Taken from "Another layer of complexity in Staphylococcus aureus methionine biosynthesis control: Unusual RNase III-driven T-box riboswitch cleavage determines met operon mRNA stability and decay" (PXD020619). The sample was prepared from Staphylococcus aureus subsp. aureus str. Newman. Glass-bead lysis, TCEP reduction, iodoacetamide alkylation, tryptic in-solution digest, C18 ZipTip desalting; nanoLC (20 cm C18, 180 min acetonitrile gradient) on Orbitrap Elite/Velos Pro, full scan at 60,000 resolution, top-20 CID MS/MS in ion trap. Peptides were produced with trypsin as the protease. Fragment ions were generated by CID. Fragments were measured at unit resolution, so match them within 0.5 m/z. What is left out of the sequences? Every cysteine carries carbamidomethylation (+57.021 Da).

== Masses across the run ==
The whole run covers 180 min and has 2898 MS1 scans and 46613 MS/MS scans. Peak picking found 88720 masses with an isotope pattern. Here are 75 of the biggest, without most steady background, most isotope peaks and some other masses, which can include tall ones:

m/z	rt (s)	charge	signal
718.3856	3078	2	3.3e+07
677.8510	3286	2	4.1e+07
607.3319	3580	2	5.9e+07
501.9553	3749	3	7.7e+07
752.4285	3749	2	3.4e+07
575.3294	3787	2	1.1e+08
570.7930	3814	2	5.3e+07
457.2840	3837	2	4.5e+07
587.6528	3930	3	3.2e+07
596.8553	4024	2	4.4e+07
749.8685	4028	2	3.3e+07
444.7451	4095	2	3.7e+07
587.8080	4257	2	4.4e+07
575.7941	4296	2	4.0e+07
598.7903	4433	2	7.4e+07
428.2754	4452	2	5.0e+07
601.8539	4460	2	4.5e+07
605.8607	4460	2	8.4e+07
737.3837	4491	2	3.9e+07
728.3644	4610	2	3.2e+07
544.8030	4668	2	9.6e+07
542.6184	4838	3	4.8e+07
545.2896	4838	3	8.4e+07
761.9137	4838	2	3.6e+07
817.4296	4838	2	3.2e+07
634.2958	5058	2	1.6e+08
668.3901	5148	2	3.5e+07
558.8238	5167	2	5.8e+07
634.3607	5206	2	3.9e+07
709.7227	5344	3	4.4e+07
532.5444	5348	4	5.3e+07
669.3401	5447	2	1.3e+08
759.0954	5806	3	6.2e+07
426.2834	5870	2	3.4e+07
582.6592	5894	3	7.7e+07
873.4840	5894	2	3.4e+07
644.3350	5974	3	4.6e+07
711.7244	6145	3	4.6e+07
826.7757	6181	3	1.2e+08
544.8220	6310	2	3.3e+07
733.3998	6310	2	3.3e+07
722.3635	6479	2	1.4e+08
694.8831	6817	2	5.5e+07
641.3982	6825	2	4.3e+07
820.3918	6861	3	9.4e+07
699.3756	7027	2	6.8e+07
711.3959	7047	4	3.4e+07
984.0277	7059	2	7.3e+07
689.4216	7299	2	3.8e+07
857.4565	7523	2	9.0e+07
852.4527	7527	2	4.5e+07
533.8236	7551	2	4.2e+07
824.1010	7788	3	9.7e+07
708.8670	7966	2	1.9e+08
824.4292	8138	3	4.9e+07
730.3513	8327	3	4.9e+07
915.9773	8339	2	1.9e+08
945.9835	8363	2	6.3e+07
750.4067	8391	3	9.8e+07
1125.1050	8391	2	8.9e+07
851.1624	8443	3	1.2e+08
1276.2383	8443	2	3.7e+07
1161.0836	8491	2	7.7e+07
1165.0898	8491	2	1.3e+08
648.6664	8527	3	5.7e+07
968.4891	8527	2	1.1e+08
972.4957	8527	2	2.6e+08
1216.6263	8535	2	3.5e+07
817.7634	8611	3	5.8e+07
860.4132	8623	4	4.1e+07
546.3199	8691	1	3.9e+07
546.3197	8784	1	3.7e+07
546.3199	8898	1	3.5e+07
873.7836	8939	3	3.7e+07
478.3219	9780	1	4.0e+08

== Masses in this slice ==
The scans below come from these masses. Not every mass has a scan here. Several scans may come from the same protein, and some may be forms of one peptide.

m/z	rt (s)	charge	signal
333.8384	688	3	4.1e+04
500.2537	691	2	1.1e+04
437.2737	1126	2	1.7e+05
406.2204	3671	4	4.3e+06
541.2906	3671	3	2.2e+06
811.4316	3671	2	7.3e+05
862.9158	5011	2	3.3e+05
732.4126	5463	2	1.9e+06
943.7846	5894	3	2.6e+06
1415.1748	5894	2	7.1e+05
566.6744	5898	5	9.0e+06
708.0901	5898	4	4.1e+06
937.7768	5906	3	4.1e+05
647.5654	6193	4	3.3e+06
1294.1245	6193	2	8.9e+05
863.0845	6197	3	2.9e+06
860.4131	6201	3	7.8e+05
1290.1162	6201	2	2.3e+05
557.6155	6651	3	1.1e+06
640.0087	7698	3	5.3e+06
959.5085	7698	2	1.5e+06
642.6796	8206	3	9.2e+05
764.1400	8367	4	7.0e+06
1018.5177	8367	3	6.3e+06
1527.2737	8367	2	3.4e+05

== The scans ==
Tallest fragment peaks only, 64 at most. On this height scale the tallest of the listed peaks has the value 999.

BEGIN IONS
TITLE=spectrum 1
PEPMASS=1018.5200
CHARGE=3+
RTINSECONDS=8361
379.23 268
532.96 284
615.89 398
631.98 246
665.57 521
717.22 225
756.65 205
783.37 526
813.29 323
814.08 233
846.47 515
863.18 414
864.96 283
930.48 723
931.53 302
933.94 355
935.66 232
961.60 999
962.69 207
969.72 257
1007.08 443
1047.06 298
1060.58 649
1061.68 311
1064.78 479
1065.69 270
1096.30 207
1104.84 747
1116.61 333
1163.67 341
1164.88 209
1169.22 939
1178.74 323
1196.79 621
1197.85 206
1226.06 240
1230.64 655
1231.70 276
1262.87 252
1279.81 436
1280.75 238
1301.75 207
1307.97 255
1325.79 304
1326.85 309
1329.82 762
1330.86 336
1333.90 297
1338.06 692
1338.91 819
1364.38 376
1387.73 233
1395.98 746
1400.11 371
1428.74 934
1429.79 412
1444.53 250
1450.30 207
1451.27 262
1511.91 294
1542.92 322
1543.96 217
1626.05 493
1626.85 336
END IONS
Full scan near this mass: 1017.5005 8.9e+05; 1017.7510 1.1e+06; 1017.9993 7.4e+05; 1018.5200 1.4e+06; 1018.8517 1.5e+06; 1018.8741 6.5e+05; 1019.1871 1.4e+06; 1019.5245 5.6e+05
Match: R(+10.01)PDYIGAFWNVVNWEK(+8.01)VDELYNATK(+8.01) [99%]
Source protein: Superoxide dismutase [Mn/Fe] 1 (sodA, P0A0J1)
Identified fragments:
  379.23 b3+
  615.89 b10++
  665.57 b11++ or b16+++
  717.22 y6+
  756.65 y12++
  783.37 b7+
  813.29 y13++
  846.47 y7+
  863.18 y14++
  864.96 b14++
  930.48 b8+
  931.53 b8+ iso1
  961.60 y8+
  962.69 y8+ iso1
  969.72 y16++
  1047.06 b17++
  1060.58 y9+
  1061.68 y9+ iso1
  1104.84 b18++
  1116.61 b9+
  1169.22 b19++
  1196.79 y10+
  1197.85 y10+ iso1
  1226.06 b20++
  1230.64 b10+
  1231.70 b10+ iso1
  1301.75 a11+
  1325.79 y11+
  1326.85 y11+ iso1
  1329.82 b11+
  1330.86 b11+ iso1
  1338.06 y22++
  1364.38 b22++
  1395.98 y23++
  1400.11 b23++
  1428.74 b12+
  1429.79 b12+ iso1
  1444.53 y24++
  1450.30 b24++
  1511.91 y12+
  1542.92 b13+
  1543.96 b13+ iso1
  1626.05 y13+

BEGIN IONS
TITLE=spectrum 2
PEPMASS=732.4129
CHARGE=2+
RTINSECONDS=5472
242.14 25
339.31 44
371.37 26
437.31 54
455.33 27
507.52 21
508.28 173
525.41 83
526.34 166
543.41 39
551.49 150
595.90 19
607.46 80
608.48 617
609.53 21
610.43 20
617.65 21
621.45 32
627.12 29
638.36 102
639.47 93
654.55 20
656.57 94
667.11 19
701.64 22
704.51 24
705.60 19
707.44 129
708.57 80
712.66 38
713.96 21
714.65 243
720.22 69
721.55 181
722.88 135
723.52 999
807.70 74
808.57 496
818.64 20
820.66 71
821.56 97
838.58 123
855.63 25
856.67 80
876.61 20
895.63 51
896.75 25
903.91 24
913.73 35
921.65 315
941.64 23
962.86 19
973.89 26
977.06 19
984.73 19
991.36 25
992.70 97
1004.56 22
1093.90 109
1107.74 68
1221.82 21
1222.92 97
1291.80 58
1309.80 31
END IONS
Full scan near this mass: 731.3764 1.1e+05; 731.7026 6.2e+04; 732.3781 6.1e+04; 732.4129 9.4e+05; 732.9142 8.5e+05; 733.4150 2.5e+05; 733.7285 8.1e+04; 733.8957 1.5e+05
Match: QLETALSIGPDAIK(+8.01) [99%]
Source protein: pyridoxal kinase (thiD, A0A0H3K777)
Identified fragments:
  242.14 b2+
  339.31 y3+
  371.37 b3+
  437.31 y4-NH3+
  455.33 b4-NH3+
  525.41 b5-H2O+
  526.34 b5-NH3+
  543.41 b5+
  551.49 y5+
  608.48 y6+
  609.53 y6+ iso1
  638.36 b6-H2O+
  656.57 b6+
  704.51 y7-NH3+
  721.55 y7+
  723.52 precursor-H2O++
  808.57 y8+
  838.58 b8-H2O+
  856.67 b8+
  895.63 b9-H2O+
  896.75 b9-H2O+ iso1
  913.73 b9+
  921.65 y9+
  992.70 y10+
  1093.90 y11+
  1107.74 b11-H2O+
  1222.92 y12+
  1291.80 b13-H2O+
  1309.80 b13+

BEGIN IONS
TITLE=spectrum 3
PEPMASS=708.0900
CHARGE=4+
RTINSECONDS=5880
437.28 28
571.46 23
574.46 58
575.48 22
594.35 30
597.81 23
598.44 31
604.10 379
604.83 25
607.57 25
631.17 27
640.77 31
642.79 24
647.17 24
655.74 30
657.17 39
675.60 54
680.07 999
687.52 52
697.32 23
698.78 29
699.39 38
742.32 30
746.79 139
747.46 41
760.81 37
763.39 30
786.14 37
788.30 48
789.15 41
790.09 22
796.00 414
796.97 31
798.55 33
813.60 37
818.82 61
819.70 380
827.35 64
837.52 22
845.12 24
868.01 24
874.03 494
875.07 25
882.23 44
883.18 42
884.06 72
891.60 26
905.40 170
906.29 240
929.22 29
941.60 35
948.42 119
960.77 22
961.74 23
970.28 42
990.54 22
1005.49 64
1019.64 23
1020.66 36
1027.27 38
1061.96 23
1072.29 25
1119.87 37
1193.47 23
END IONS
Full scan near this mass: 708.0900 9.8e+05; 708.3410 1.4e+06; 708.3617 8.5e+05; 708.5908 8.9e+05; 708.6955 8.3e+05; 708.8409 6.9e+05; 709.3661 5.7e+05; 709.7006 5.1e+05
Match: LPYAFDALEPHFDK(+8.01)ETMEIHHDR(+10.01) [99%]
Source protein: Superoxide dismutase [Mn/Fe] 1 (sodA, P0A0J1)
Identified fragments:
  437.28 y3+
  604.10 y14+++
  746.79 y18+++ or b19-H2O+++
  796.00 y19+++
  819.70 y20+++
  874.03 y21+++
  905.40 y14++
  906.29 y22+++

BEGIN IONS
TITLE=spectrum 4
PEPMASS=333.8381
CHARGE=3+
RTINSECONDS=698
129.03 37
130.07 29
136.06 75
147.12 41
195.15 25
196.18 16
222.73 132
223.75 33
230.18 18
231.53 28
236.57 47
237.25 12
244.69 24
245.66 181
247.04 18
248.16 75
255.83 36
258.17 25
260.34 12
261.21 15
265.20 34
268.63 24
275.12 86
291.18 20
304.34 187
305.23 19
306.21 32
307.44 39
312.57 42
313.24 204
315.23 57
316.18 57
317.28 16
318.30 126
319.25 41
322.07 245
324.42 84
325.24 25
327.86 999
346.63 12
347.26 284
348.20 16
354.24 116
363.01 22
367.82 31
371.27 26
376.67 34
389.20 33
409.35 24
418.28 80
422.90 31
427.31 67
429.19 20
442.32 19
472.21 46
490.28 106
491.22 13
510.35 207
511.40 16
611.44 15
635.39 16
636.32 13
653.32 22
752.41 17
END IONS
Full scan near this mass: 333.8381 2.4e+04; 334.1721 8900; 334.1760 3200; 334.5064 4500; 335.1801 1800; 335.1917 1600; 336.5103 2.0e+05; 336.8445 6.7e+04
Match: HHNTYVTK [99%]
Source protein: Superoxide dismutase [Mn/Fe] 1 (sodA, P0A0J1) (or a close relative)
Identified fragments:
  136.06 immonium Y
  147.12 y1+
  245.66 b4++
  248.16 y2+
  255.83 y4++
  275.12 b2+
  306.21 y5++
  318.30 b5-H2O++
  327.86 precursor-H2O+++
  347.26 y3+
  354.24 y6-H2O++
  371.27 b3-H2O+
  376.67 b6++
  389.20 b3+
  427.31 b7++
  472.21 b4-H2O+
  490.28 b4+
  491.22 b4+ iso1
  510.35 y4+
  511.40 y4+ iso1
  653.32 b5+
  752.41 b6+

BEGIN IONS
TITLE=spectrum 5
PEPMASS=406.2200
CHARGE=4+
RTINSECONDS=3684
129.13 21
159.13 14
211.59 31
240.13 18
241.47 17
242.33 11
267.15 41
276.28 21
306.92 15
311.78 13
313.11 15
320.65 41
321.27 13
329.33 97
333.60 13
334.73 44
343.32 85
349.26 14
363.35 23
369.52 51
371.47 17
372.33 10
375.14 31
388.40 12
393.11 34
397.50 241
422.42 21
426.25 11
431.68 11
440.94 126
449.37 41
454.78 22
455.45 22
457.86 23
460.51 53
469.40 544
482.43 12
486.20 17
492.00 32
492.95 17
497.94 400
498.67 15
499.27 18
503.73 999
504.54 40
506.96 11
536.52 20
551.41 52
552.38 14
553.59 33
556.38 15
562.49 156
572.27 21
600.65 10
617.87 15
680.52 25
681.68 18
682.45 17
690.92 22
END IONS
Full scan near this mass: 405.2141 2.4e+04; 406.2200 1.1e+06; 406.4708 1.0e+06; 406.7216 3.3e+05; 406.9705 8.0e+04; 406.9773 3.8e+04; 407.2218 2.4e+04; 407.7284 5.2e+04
Match: IKEQWGSLEEFKK [99%]
Source protein: Superoxide dismutase [Mn/Fe] 1 (sodA, P0A0J1)
Identified fragments:
  276.28 y4++
  343.32 b5++ or a3+
  397.50 y6++
  422.42 y3+
  440.94 y7++
  469.40 y8++
  503.73 y12+++
  551.41 y4+
  552.38 y4+ iso1
  562.49 y9++
  680.52 y5+
  690.92 y11++

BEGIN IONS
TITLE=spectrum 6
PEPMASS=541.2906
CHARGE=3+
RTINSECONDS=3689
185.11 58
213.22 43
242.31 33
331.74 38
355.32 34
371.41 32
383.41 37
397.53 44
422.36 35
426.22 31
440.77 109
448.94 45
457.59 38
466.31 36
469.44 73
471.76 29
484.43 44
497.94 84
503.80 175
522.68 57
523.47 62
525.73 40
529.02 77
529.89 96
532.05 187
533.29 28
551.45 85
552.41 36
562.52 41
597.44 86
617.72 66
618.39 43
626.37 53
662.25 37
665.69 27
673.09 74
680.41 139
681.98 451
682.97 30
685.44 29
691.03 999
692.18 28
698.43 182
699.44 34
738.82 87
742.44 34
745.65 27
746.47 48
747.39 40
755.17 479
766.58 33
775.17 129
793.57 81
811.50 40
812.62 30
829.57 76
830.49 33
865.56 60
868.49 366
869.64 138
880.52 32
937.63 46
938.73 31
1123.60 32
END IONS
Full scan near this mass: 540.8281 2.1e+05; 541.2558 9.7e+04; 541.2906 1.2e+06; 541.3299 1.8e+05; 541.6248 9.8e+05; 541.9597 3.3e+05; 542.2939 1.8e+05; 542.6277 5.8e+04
The same neutral mass as scan 5, in a different charge state and at about the same time. The peaks in common include that scan's y4+, y5+, y6++, y7++, y8++, y9++, y11++ and y12+++.
Match: IKEQWGSLEEFKK [99%]
Source protein: Superoxide dismutase [Mn/Fe] 1 (sodA, P0A0J1)
Identified fragments:
  242.31 b2+
  371.41 b3+
  397.53 y6++
  422.36 y3+
  440.77 y7++
  469.44 y8++
  497.94 y12-H2O+++
  503.80 y12+++
  551.45 y4+
  552.41 y4+ iso1
  562.52 y9++
  680.41 y5+
  681.98 y11-H2O++
  685.44 b5+
  691.03 y11++
  738.82 b12++
  742.44 b6+
  755.17 y12++
  793.57 y6+
  829.57 b7+
  830.49 b7+ iso1
  880.52 y7+
  937.63 y8+
  938.73 y8+ iso1
  1123.60 y9+

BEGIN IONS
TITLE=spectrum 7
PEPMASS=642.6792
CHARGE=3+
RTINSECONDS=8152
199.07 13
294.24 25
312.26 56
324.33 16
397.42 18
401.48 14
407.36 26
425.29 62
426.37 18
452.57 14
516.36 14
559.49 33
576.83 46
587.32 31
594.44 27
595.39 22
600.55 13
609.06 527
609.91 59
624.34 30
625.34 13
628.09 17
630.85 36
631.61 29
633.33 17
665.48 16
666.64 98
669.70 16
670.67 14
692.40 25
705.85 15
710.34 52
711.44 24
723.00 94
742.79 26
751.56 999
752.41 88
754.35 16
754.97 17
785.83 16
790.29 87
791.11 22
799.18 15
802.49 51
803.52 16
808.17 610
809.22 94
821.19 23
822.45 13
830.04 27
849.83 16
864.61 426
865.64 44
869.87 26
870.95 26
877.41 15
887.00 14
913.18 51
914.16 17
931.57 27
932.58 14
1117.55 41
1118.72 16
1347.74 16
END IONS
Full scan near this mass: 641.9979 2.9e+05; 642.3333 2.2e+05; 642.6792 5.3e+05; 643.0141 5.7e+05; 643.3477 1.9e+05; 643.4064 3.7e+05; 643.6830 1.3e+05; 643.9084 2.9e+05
Match: TPILGLDVWEHAYYLK(+8.01) [99%]
Source protein: Superoxide dismutase [Mn/Fe] 1 (sodA, P0A0J1)
Identified fragments:
  294.24 b3-H2O+
  312.26 b3+
  407.36 b4-H2O+
  425.29 b4+
  426.37 b4+ iso1
  559.49 y8++
  594.44 y4+
  609.06 y9++
  666.64 y10++
  692.40 b7-H2O+
  710.34 b7+
  711.44 b7+ iso1
  723.00 y11++
  751.56 y12++
  802.49 y6+
  803.52 y6+ iso1
  808.17 y13++
  830.04 b14++
  864.61 y14++
  913.18 y15++
  931.57 y7+
  932.58 y7+ iso1
  1117.55 y8+
  1118.72 y8+ iso1

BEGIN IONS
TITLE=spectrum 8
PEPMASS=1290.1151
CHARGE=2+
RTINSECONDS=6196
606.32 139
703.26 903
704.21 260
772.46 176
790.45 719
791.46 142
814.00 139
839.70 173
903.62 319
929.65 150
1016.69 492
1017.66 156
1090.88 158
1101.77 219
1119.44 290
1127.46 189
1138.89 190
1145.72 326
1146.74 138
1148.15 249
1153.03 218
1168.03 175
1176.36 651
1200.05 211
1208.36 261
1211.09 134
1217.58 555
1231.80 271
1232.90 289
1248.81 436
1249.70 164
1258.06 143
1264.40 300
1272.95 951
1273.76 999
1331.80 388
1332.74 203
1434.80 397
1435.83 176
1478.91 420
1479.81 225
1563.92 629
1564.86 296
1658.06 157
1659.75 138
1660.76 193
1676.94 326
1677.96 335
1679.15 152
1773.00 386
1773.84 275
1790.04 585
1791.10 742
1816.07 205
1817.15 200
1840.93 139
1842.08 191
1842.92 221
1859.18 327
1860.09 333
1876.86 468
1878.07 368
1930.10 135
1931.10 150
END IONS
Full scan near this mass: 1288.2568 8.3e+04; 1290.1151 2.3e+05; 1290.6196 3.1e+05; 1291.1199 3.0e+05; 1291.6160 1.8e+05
Match: NNGGGHLNHSLFWELLSPNSEEK [99%]
Source protein: Superoxide dismutase [Mn/Fe] 1 (sodA, P0A0J1)
Identified fragments:
  606.32 y5+
  772.46 y7-H2O+
  790.45 y7+
  791.46 y7+ iso1
  903.62 y8+
  1016.69 y9+
  1017.66 y9+ iso1
  1090.88 y18++
  1101.77 b11+
  1119.44 y19++
  1138.89 y20-H2O++
  1145.72 y10+
  1146.74 y10+ iso1
  1176.36 y21++
  1231.80 b12-NH3+
  1248.81 b12+
  1249.70 b12+ iso1
  1331.80 y11+
  1332.74 y11+ iso1
  1434.80 b13+
  1435.83 b13+ iso1
  1478.91 y12+
  1479.81 y12+ iso1
  1563.92 b14+
  1564.86 b14+ iso1
  1676.94 b15+
  1677.96 b15+ iso1
  1773.00 b16-NH3+
  1773.84 b16-NH3+ iso1
  1790.04 b16+
  1791.10 b16+ iso1
  1816.07 y15+
  1817.15 y15+ iso1
  1930.10 y16+
  1931.10 y16+ iso1

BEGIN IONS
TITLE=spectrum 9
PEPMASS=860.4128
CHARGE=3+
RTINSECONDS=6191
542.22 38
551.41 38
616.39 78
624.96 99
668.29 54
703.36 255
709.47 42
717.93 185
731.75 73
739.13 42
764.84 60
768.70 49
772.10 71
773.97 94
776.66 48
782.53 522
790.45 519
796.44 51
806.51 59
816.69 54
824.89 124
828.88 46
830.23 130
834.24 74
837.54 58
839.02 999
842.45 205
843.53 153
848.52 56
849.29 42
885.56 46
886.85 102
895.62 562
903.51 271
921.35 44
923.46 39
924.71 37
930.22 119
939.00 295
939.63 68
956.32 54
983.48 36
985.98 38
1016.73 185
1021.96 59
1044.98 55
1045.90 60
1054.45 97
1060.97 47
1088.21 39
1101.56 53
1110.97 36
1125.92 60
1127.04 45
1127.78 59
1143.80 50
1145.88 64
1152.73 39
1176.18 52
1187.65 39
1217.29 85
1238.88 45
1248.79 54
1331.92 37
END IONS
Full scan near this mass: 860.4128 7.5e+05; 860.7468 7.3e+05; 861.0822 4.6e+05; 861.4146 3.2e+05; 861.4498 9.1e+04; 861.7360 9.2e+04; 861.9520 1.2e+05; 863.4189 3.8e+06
The same neutral mass as scan 8, in a different charge state and at about the same time. The peaks in common include scan 8's b11+, b12+, y7+, y8+, y9+ and y21++.
Match: NNGGGHLNHSLFWELLSPNSEEK [99%]
Source protein: Superoxide dismutase [Mn/Fe] 1 (sodA, P0A0J1)
Identified fragments:
  551.41 b11++
  624.96 b12++
  703.36 y6+
  717.93 b13++
  782.53 b14++
  790.45 y7+
  796.44 y13++
  830.23 b15-H2O++
  839.02 b15++
  885.56 y8-H2O+
  886.85 b16-H2O++ or b16-NH3++
  895.62 b16++
  903.51 y8+
  930.22 b17-H2O++
  939.00 b17++
  1016.73 y9+
  1088.21 b20++
  1101.56 b11+
  1152.73 b21++
  1176.18 y21++
  1217.29 b22++
  1248.79 b12+

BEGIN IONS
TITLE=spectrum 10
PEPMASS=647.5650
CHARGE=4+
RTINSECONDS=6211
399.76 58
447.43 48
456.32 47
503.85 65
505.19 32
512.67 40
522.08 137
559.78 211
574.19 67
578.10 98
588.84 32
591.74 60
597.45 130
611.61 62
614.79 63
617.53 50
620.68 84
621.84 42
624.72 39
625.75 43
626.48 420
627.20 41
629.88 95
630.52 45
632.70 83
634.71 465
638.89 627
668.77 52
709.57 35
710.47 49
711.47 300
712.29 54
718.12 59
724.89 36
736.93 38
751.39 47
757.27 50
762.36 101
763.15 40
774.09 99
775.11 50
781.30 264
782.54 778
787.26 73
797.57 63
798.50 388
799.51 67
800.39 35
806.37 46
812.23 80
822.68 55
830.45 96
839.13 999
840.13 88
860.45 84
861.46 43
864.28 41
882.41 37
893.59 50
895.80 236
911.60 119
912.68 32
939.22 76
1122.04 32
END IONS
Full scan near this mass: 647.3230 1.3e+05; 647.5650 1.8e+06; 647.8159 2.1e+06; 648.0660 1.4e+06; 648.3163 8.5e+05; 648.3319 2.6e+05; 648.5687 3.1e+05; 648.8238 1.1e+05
Relative to scan 9, the neutral mass is about 8.01 Da heavier. The peaks in common include that scan's b13++, b14++, b15++, b16++ and b17++. Moved by the same mass: that scan's y6+ to 711.47, y7+ to 798.50, y8+ to 911.60.
Match: NNGGGHLNHSLFWELLSPNSEEK(+8.01) [90%]
Source protein: Superoxide dismutase [Mn/Fe] 1 (sodA, P0A0J1)
Identified fragments:
  522.08 b14+++
  559.78 b15+++
  597.45 y5-NH3+ or b16+++
  626.48 b17+++
  711.47 y6+
  712.29 y6+ iso1
  718.12 b13++
  781.30 y7-NH3+ or y21-H2O+++
  782.54 b14++
  798.50 y7+
  799.51 y7+ iso1
  839.13 b15++
  893.59 y8-H2O+
  895.80 b16++
  911.60 y8+
  939.22 b17++

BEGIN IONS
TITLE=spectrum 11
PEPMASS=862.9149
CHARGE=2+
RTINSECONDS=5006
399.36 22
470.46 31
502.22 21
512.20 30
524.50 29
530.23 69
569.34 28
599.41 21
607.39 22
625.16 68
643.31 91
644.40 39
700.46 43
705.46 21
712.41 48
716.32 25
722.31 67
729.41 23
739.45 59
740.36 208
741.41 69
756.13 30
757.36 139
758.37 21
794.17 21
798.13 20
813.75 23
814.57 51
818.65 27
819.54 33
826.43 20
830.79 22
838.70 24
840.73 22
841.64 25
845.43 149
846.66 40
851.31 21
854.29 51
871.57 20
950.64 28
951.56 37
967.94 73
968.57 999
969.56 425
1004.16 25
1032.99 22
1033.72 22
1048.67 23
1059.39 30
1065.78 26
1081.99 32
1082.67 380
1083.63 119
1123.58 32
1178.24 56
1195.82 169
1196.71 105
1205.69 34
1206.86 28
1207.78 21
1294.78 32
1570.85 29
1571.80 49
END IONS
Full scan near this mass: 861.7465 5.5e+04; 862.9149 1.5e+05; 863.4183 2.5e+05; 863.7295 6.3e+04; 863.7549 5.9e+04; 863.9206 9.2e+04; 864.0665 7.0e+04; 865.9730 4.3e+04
Match: GEDEVLNPGNTEAMIK(+8.01) [99%]
Source protein: pyridoxal kinase (thiD, A0A0H3K777)
Identified fragments:
  399.36 y3+
  470.46 y4+
  502.22 a5+
  512.20 b5-H2O+
  530.23 b5+
  599.41 y5+
  643.31 b6+
  644.40 b6+ iso1
  700.46 y6+
  729.41 a7+
  739.45 b7-H2O+
  740.36 b7-NH3+
  741.41 b7-NH3+ iso1
  757.36 b7+
  758.37 b7+ iso1
  814.57 y7+
  871.57 y8+
  950.64 y9-H2O+
  951.56 y9-NH3+
  968.57 y9+
  969.56 y9+ iso1
  1082.67 y10+
  1083.63 y10+ iso1
  1195.82 y11+
  1196.71 y11+ iso1
  1294.78 y12+
  1570.85 b15+

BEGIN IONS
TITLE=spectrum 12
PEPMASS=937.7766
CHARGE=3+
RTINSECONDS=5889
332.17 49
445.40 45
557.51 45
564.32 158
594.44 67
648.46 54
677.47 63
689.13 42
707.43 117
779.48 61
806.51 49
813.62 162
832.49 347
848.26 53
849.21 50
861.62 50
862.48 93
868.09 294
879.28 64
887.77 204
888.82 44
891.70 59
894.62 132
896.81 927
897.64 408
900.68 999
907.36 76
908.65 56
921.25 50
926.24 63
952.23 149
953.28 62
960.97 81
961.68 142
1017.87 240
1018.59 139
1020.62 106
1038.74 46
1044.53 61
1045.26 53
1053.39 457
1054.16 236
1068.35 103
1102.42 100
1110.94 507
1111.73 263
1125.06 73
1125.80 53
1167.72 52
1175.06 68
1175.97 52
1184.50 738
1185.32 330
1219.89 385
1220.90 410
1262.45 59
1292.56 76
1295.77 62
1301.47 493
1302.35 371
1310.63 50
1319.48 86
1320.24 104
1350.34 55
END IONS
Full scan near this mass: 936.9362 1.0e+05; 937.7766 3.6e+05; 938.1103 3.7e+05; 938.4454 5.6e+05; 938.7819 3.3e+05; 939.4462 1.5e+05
Against scan 3, the neutral mass is about 18.02 Da lighter. Shifted by that mass, divided by the ion's charge: scan 3's y14++ to 896.81, y20+++ to 813.62, y21+++ to 868.09.
Match: LPYAFDALEPHFDKETMEIHHDR [99%]
Source protein: Superoxide dismutase [Mn/Fe] 1 (sodA, P0A0J1)
Identified fragments:
  445.40 b4+
  564.32 y4+
  648.46 y10++
  677.47 y5+
  707.43 b6+
  779.48 y12++
  806.51 y6+
  813.62 y20+++
  848.26 y13++
  868.09 y21+++
  887.77 b15++ or y14-H2O++
  891.70 b8+
  896.81 y14++
  952.23 y15-H2O++
  960.97 y15++
  1017.87 y16++
  1020.62 b9+
  1038.74 y8+
  1053.39 y17++
  1068.35 b18++
  1110.94 y18++
  1167.72 y9+
  1184.50 y19++
  1219.89 y20++
  1295.77 y10+
  1301.47 y21++
  1319.48 b22++

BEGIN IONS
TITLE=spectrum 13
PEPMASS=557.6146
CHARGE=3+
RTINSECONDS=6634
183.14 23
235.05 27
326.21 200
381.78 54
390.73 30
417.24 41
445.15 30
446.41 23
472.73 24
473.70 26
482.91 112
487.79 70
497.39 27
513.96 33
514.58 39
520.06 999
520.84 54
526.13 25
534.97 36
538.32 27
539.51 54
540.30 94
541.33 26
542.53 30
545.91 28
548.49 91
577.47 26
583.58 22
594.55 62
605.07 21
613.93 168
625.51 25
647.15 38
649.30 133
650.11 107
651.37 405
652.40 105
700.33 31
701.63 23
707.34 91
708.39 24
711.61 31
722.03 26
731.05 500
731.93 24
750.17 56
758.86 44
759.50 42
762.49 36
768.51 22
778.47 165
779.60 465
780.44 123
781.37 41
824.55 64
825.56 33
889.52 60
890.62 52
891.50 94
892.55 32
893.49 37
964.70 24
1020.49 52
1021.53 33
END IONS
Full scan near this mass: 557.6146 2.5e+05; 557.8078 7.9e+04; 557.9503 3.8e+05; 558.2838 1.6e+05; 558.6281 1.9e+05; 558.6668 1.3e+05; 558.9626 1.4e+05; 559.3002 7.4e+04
Against scan 12, the neutral mass is about 1140.49 Da lighter. Shared peaks include scan 12's b6+, b8+ and b9+. Moved by the same mass, divided by the ion's charge: that scan's y14++ to 326.21 (y5++ here), y15++ to 390.73 (y6++ here), y17++ to 482.91 (y8++ here), y18++ to 540.30 (y9++ here), y19++ to 613.93 (y10++ here).
Match: LPYAFDALEPHFDK(+8.01) [99%]
Source protein: Superoxide dismutase [Mn/Fe] 1 (sodA, P0A0J1)
Identified fragments:
  183.14 a2+
  326.21 y5++
  390.73 y6++
  417.24 y3+
  446.41 b8++
  482.91 y8++
  520.06 y13+++
  540.30 y9++
  613.93 y10++
  649.30 y11++
  651.37 y5+
  652.40 y5+ iso1
  707.34 b6+
  708.39 b6+ iso1
  731.05 y12++
  758.86 b13++
  778.47 b7+
  779.60 y13++
  780.44 y6+
  781.37 y6+ iso1
  891.50 b8+
  892.55 b8+ iso1
  893.49 y7+
  1020.49 b9+
  1021.53 b9+ iso1

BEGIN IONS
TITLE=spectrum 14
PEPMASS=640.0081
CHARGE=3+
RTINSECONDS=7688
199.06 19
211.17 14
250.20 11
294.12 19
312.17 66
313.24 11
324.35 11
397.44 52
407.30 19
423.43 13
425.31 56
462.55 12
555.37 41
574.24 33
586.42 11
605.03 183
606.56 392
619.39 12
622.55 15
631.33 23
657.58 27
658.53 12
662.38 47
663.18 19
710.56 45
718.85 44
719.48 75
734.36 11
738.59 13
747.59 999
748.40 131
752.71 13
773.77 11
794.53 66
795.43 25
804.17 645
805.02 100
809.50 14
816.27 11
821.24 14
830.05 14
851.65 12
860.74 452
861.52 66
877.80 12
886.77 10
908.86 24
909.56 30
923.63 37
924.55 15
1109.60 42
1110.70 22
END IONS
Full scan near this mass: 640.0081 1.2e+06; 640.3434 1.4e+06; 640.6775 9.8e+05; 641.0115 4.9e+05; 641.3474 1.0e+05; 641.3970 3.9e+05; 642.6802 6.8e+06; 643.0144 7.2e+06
Compared with scan 7, the neutral mass is about 8.01 Da lighter. Shared peaks include scan 7's b3+, b4+ and b7+. Shifted by that mass, divided by the ion's charge: scan 7's y6+ to 794.53, y7+ to 923.63, y8+ to 1109.60, y8++ to 555.37, y9++ to 605.03.
Match: TPILGLDVWEHAYYLK [99%]
Source protein: Superoxide dismutase [Mn/Fe] 1 (sodA, P0A0J1)
Identified fragments:
  312.17 b3+
  425.31 b4+
  555.37 y8++
  574.24 y14+++
  605.03 y9++
  606.56 y15+++
  631.33 b11++
  657.58 y5+
  658.53 y5+ iso1
  662.38 y10++
  710.56 b7+
  718.85 y11++
  747.59 y12++
  794.53 y6+
  795.43 y6+ iso1
  804.17 y13++
  860.74 y14++
  923.63 y7+
  924.55 y7+ iso1
  1109.60 y8+
  1110.70 y8+ iso1

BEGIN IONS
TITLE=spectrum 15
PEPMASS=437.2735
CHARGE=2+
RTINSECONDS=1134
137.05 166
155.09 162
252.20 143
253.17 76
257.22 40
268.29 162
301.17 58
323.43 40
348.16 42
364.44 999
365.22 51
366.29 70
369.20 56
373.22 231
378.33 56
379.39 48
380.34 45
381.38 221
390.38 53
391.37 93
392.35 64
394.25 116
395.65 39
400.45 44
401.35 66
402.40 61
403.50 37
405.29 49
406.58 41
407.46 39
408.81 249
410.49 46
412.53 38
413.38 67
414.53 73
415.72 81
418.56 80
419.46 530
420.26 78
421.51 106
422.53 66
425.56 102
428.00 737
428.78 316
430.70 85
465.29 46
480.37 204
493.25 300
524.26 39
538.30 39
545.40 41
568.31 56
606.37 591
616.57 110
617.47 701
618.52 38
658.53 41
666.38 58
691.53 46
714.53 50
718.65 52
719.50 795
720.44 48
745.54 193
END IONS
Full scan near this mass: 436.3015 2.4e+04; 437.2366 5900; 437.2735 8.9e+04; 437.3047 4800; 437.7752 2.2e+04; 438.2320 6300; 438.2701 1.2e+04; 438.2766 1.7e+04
Match: GAQHVIIK(+8.01) [99%]
Source protein: pyridoxal kinase (thiD, A0A0H3K777)
Identified fragments:
  155.09 y1+
  257.22 b3+
  268.29 y2+
  366.29 a4+
  373.22 y6++
  381.38 y3+
  394.25 b4+
  408.81 y7++
  428.00 precursor-H2O++
  465.29 a5+
  480.37 y4+
  493.25 b5+
  606.37 b6+
  617.47 y5+
  618.52 y5+ iso1
  719.50 b7+
  720.44 b7+ iso1
  745.54 y6+

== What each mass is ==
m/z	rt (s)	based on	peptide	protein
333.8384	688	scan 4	HHNTYVTK	sodA (or a close relative)
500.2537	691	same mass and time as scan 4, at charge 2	HHNTYVTK	sodA (or a close relative)
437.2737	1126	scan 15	GAQHVIIK(+8.01)	thiD
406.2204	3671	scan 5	IKEQWGSLEEFKK	sodA
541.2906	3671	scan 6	IKEQWGSLEEFKK	sodA
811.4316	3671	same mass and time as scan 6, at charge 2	IKEQWGSLEEFKK	sodA
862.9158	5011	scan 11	GEDEVLNPGNTEAMIK(+8.01)	thiD
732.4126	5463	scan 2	QLETALSIGPDAIK(+8.01)	thiD
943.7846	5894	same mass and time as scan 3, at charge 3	LPYAFDALEPHFDK(+8.01)ETMEIHHDR(+10.01)	sodA
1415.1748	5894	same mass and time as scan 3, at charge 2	LPYAFDALEPHFDK(+8.01)ETMEIHHDR(+10.01)	sodA
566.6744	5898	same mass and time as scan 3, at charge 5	LPYAFDALEPHFDK(+8.01)ETMEIHHDR(+10.01)	sodA
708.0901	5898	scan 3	LPYAFDALEPHFDK(+8.01)ETMEIHHDR(+10.01)	sodA
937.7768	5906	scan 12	LPYAFDALEPHFDKETMEIHHDR	sodA
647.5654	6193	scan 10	NNGGGHLNHSLFWELLSPNSEEK(+8.01)	sodA
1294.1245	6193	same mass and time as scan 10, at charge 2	NNGGGHLNHSLFWELLSPNSEEK(+8.01)	sodA
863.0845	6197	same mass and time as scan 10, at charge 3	NNGGGHLNHSLFWELLSPNSEEK(+8.01)	sodA
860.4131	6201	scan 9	NNGGGHLNHSLFWELLSPNSEEK	sodA
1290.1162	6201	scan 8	NNGGGHLNHSLFWELLSPNSEEK	sodA
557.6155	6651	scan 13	LPYAFDALEPHFDK(+8.01)	sodA
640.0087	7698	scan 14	TPILGLDVWEHAYYLK	sodA
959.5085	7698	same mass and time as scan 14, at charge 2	TPILGLDVWEHAYYLK	sodA
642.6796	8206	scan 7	TPILGLDVWEHAYYLK(+8.01)	sodA
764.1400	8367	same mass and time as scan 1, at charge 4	R(+10.01)PDYIGAFWNVVNWEK(+8.01)VDELYNATK(+8.01)	sodA
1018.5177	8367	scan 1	R(+10.01)PDYIGAFWNVVNWEK(+8.01)VDELYNATK(+8.01)	sodA
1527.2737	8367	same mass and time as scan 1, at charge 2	R(+10.01)PDYIGAFWNVVNWEK(+8.01)VDELYNATK(+8.01)	sodA

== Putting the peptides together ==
- Scans 1, 3, 4, 5, 6, 7, 8, 9, 10, 12, 13 and 14: 7 peptides of Superoxide dismutase [Mn/Fe] 1 (sodA, P0A0J1). These scans cover residues 8-38, 73-95, 102-114, 155-170 and 175-199 of its 199 residues. 1 of the peptides could also come from a close relative.
- Scans 2, 11 and 15: 3 peptides of pyridoxal kinase (thiD, A0A0H3K777). These scans cover residues 64-77, 112-127 and 169-176 of its 276 residues.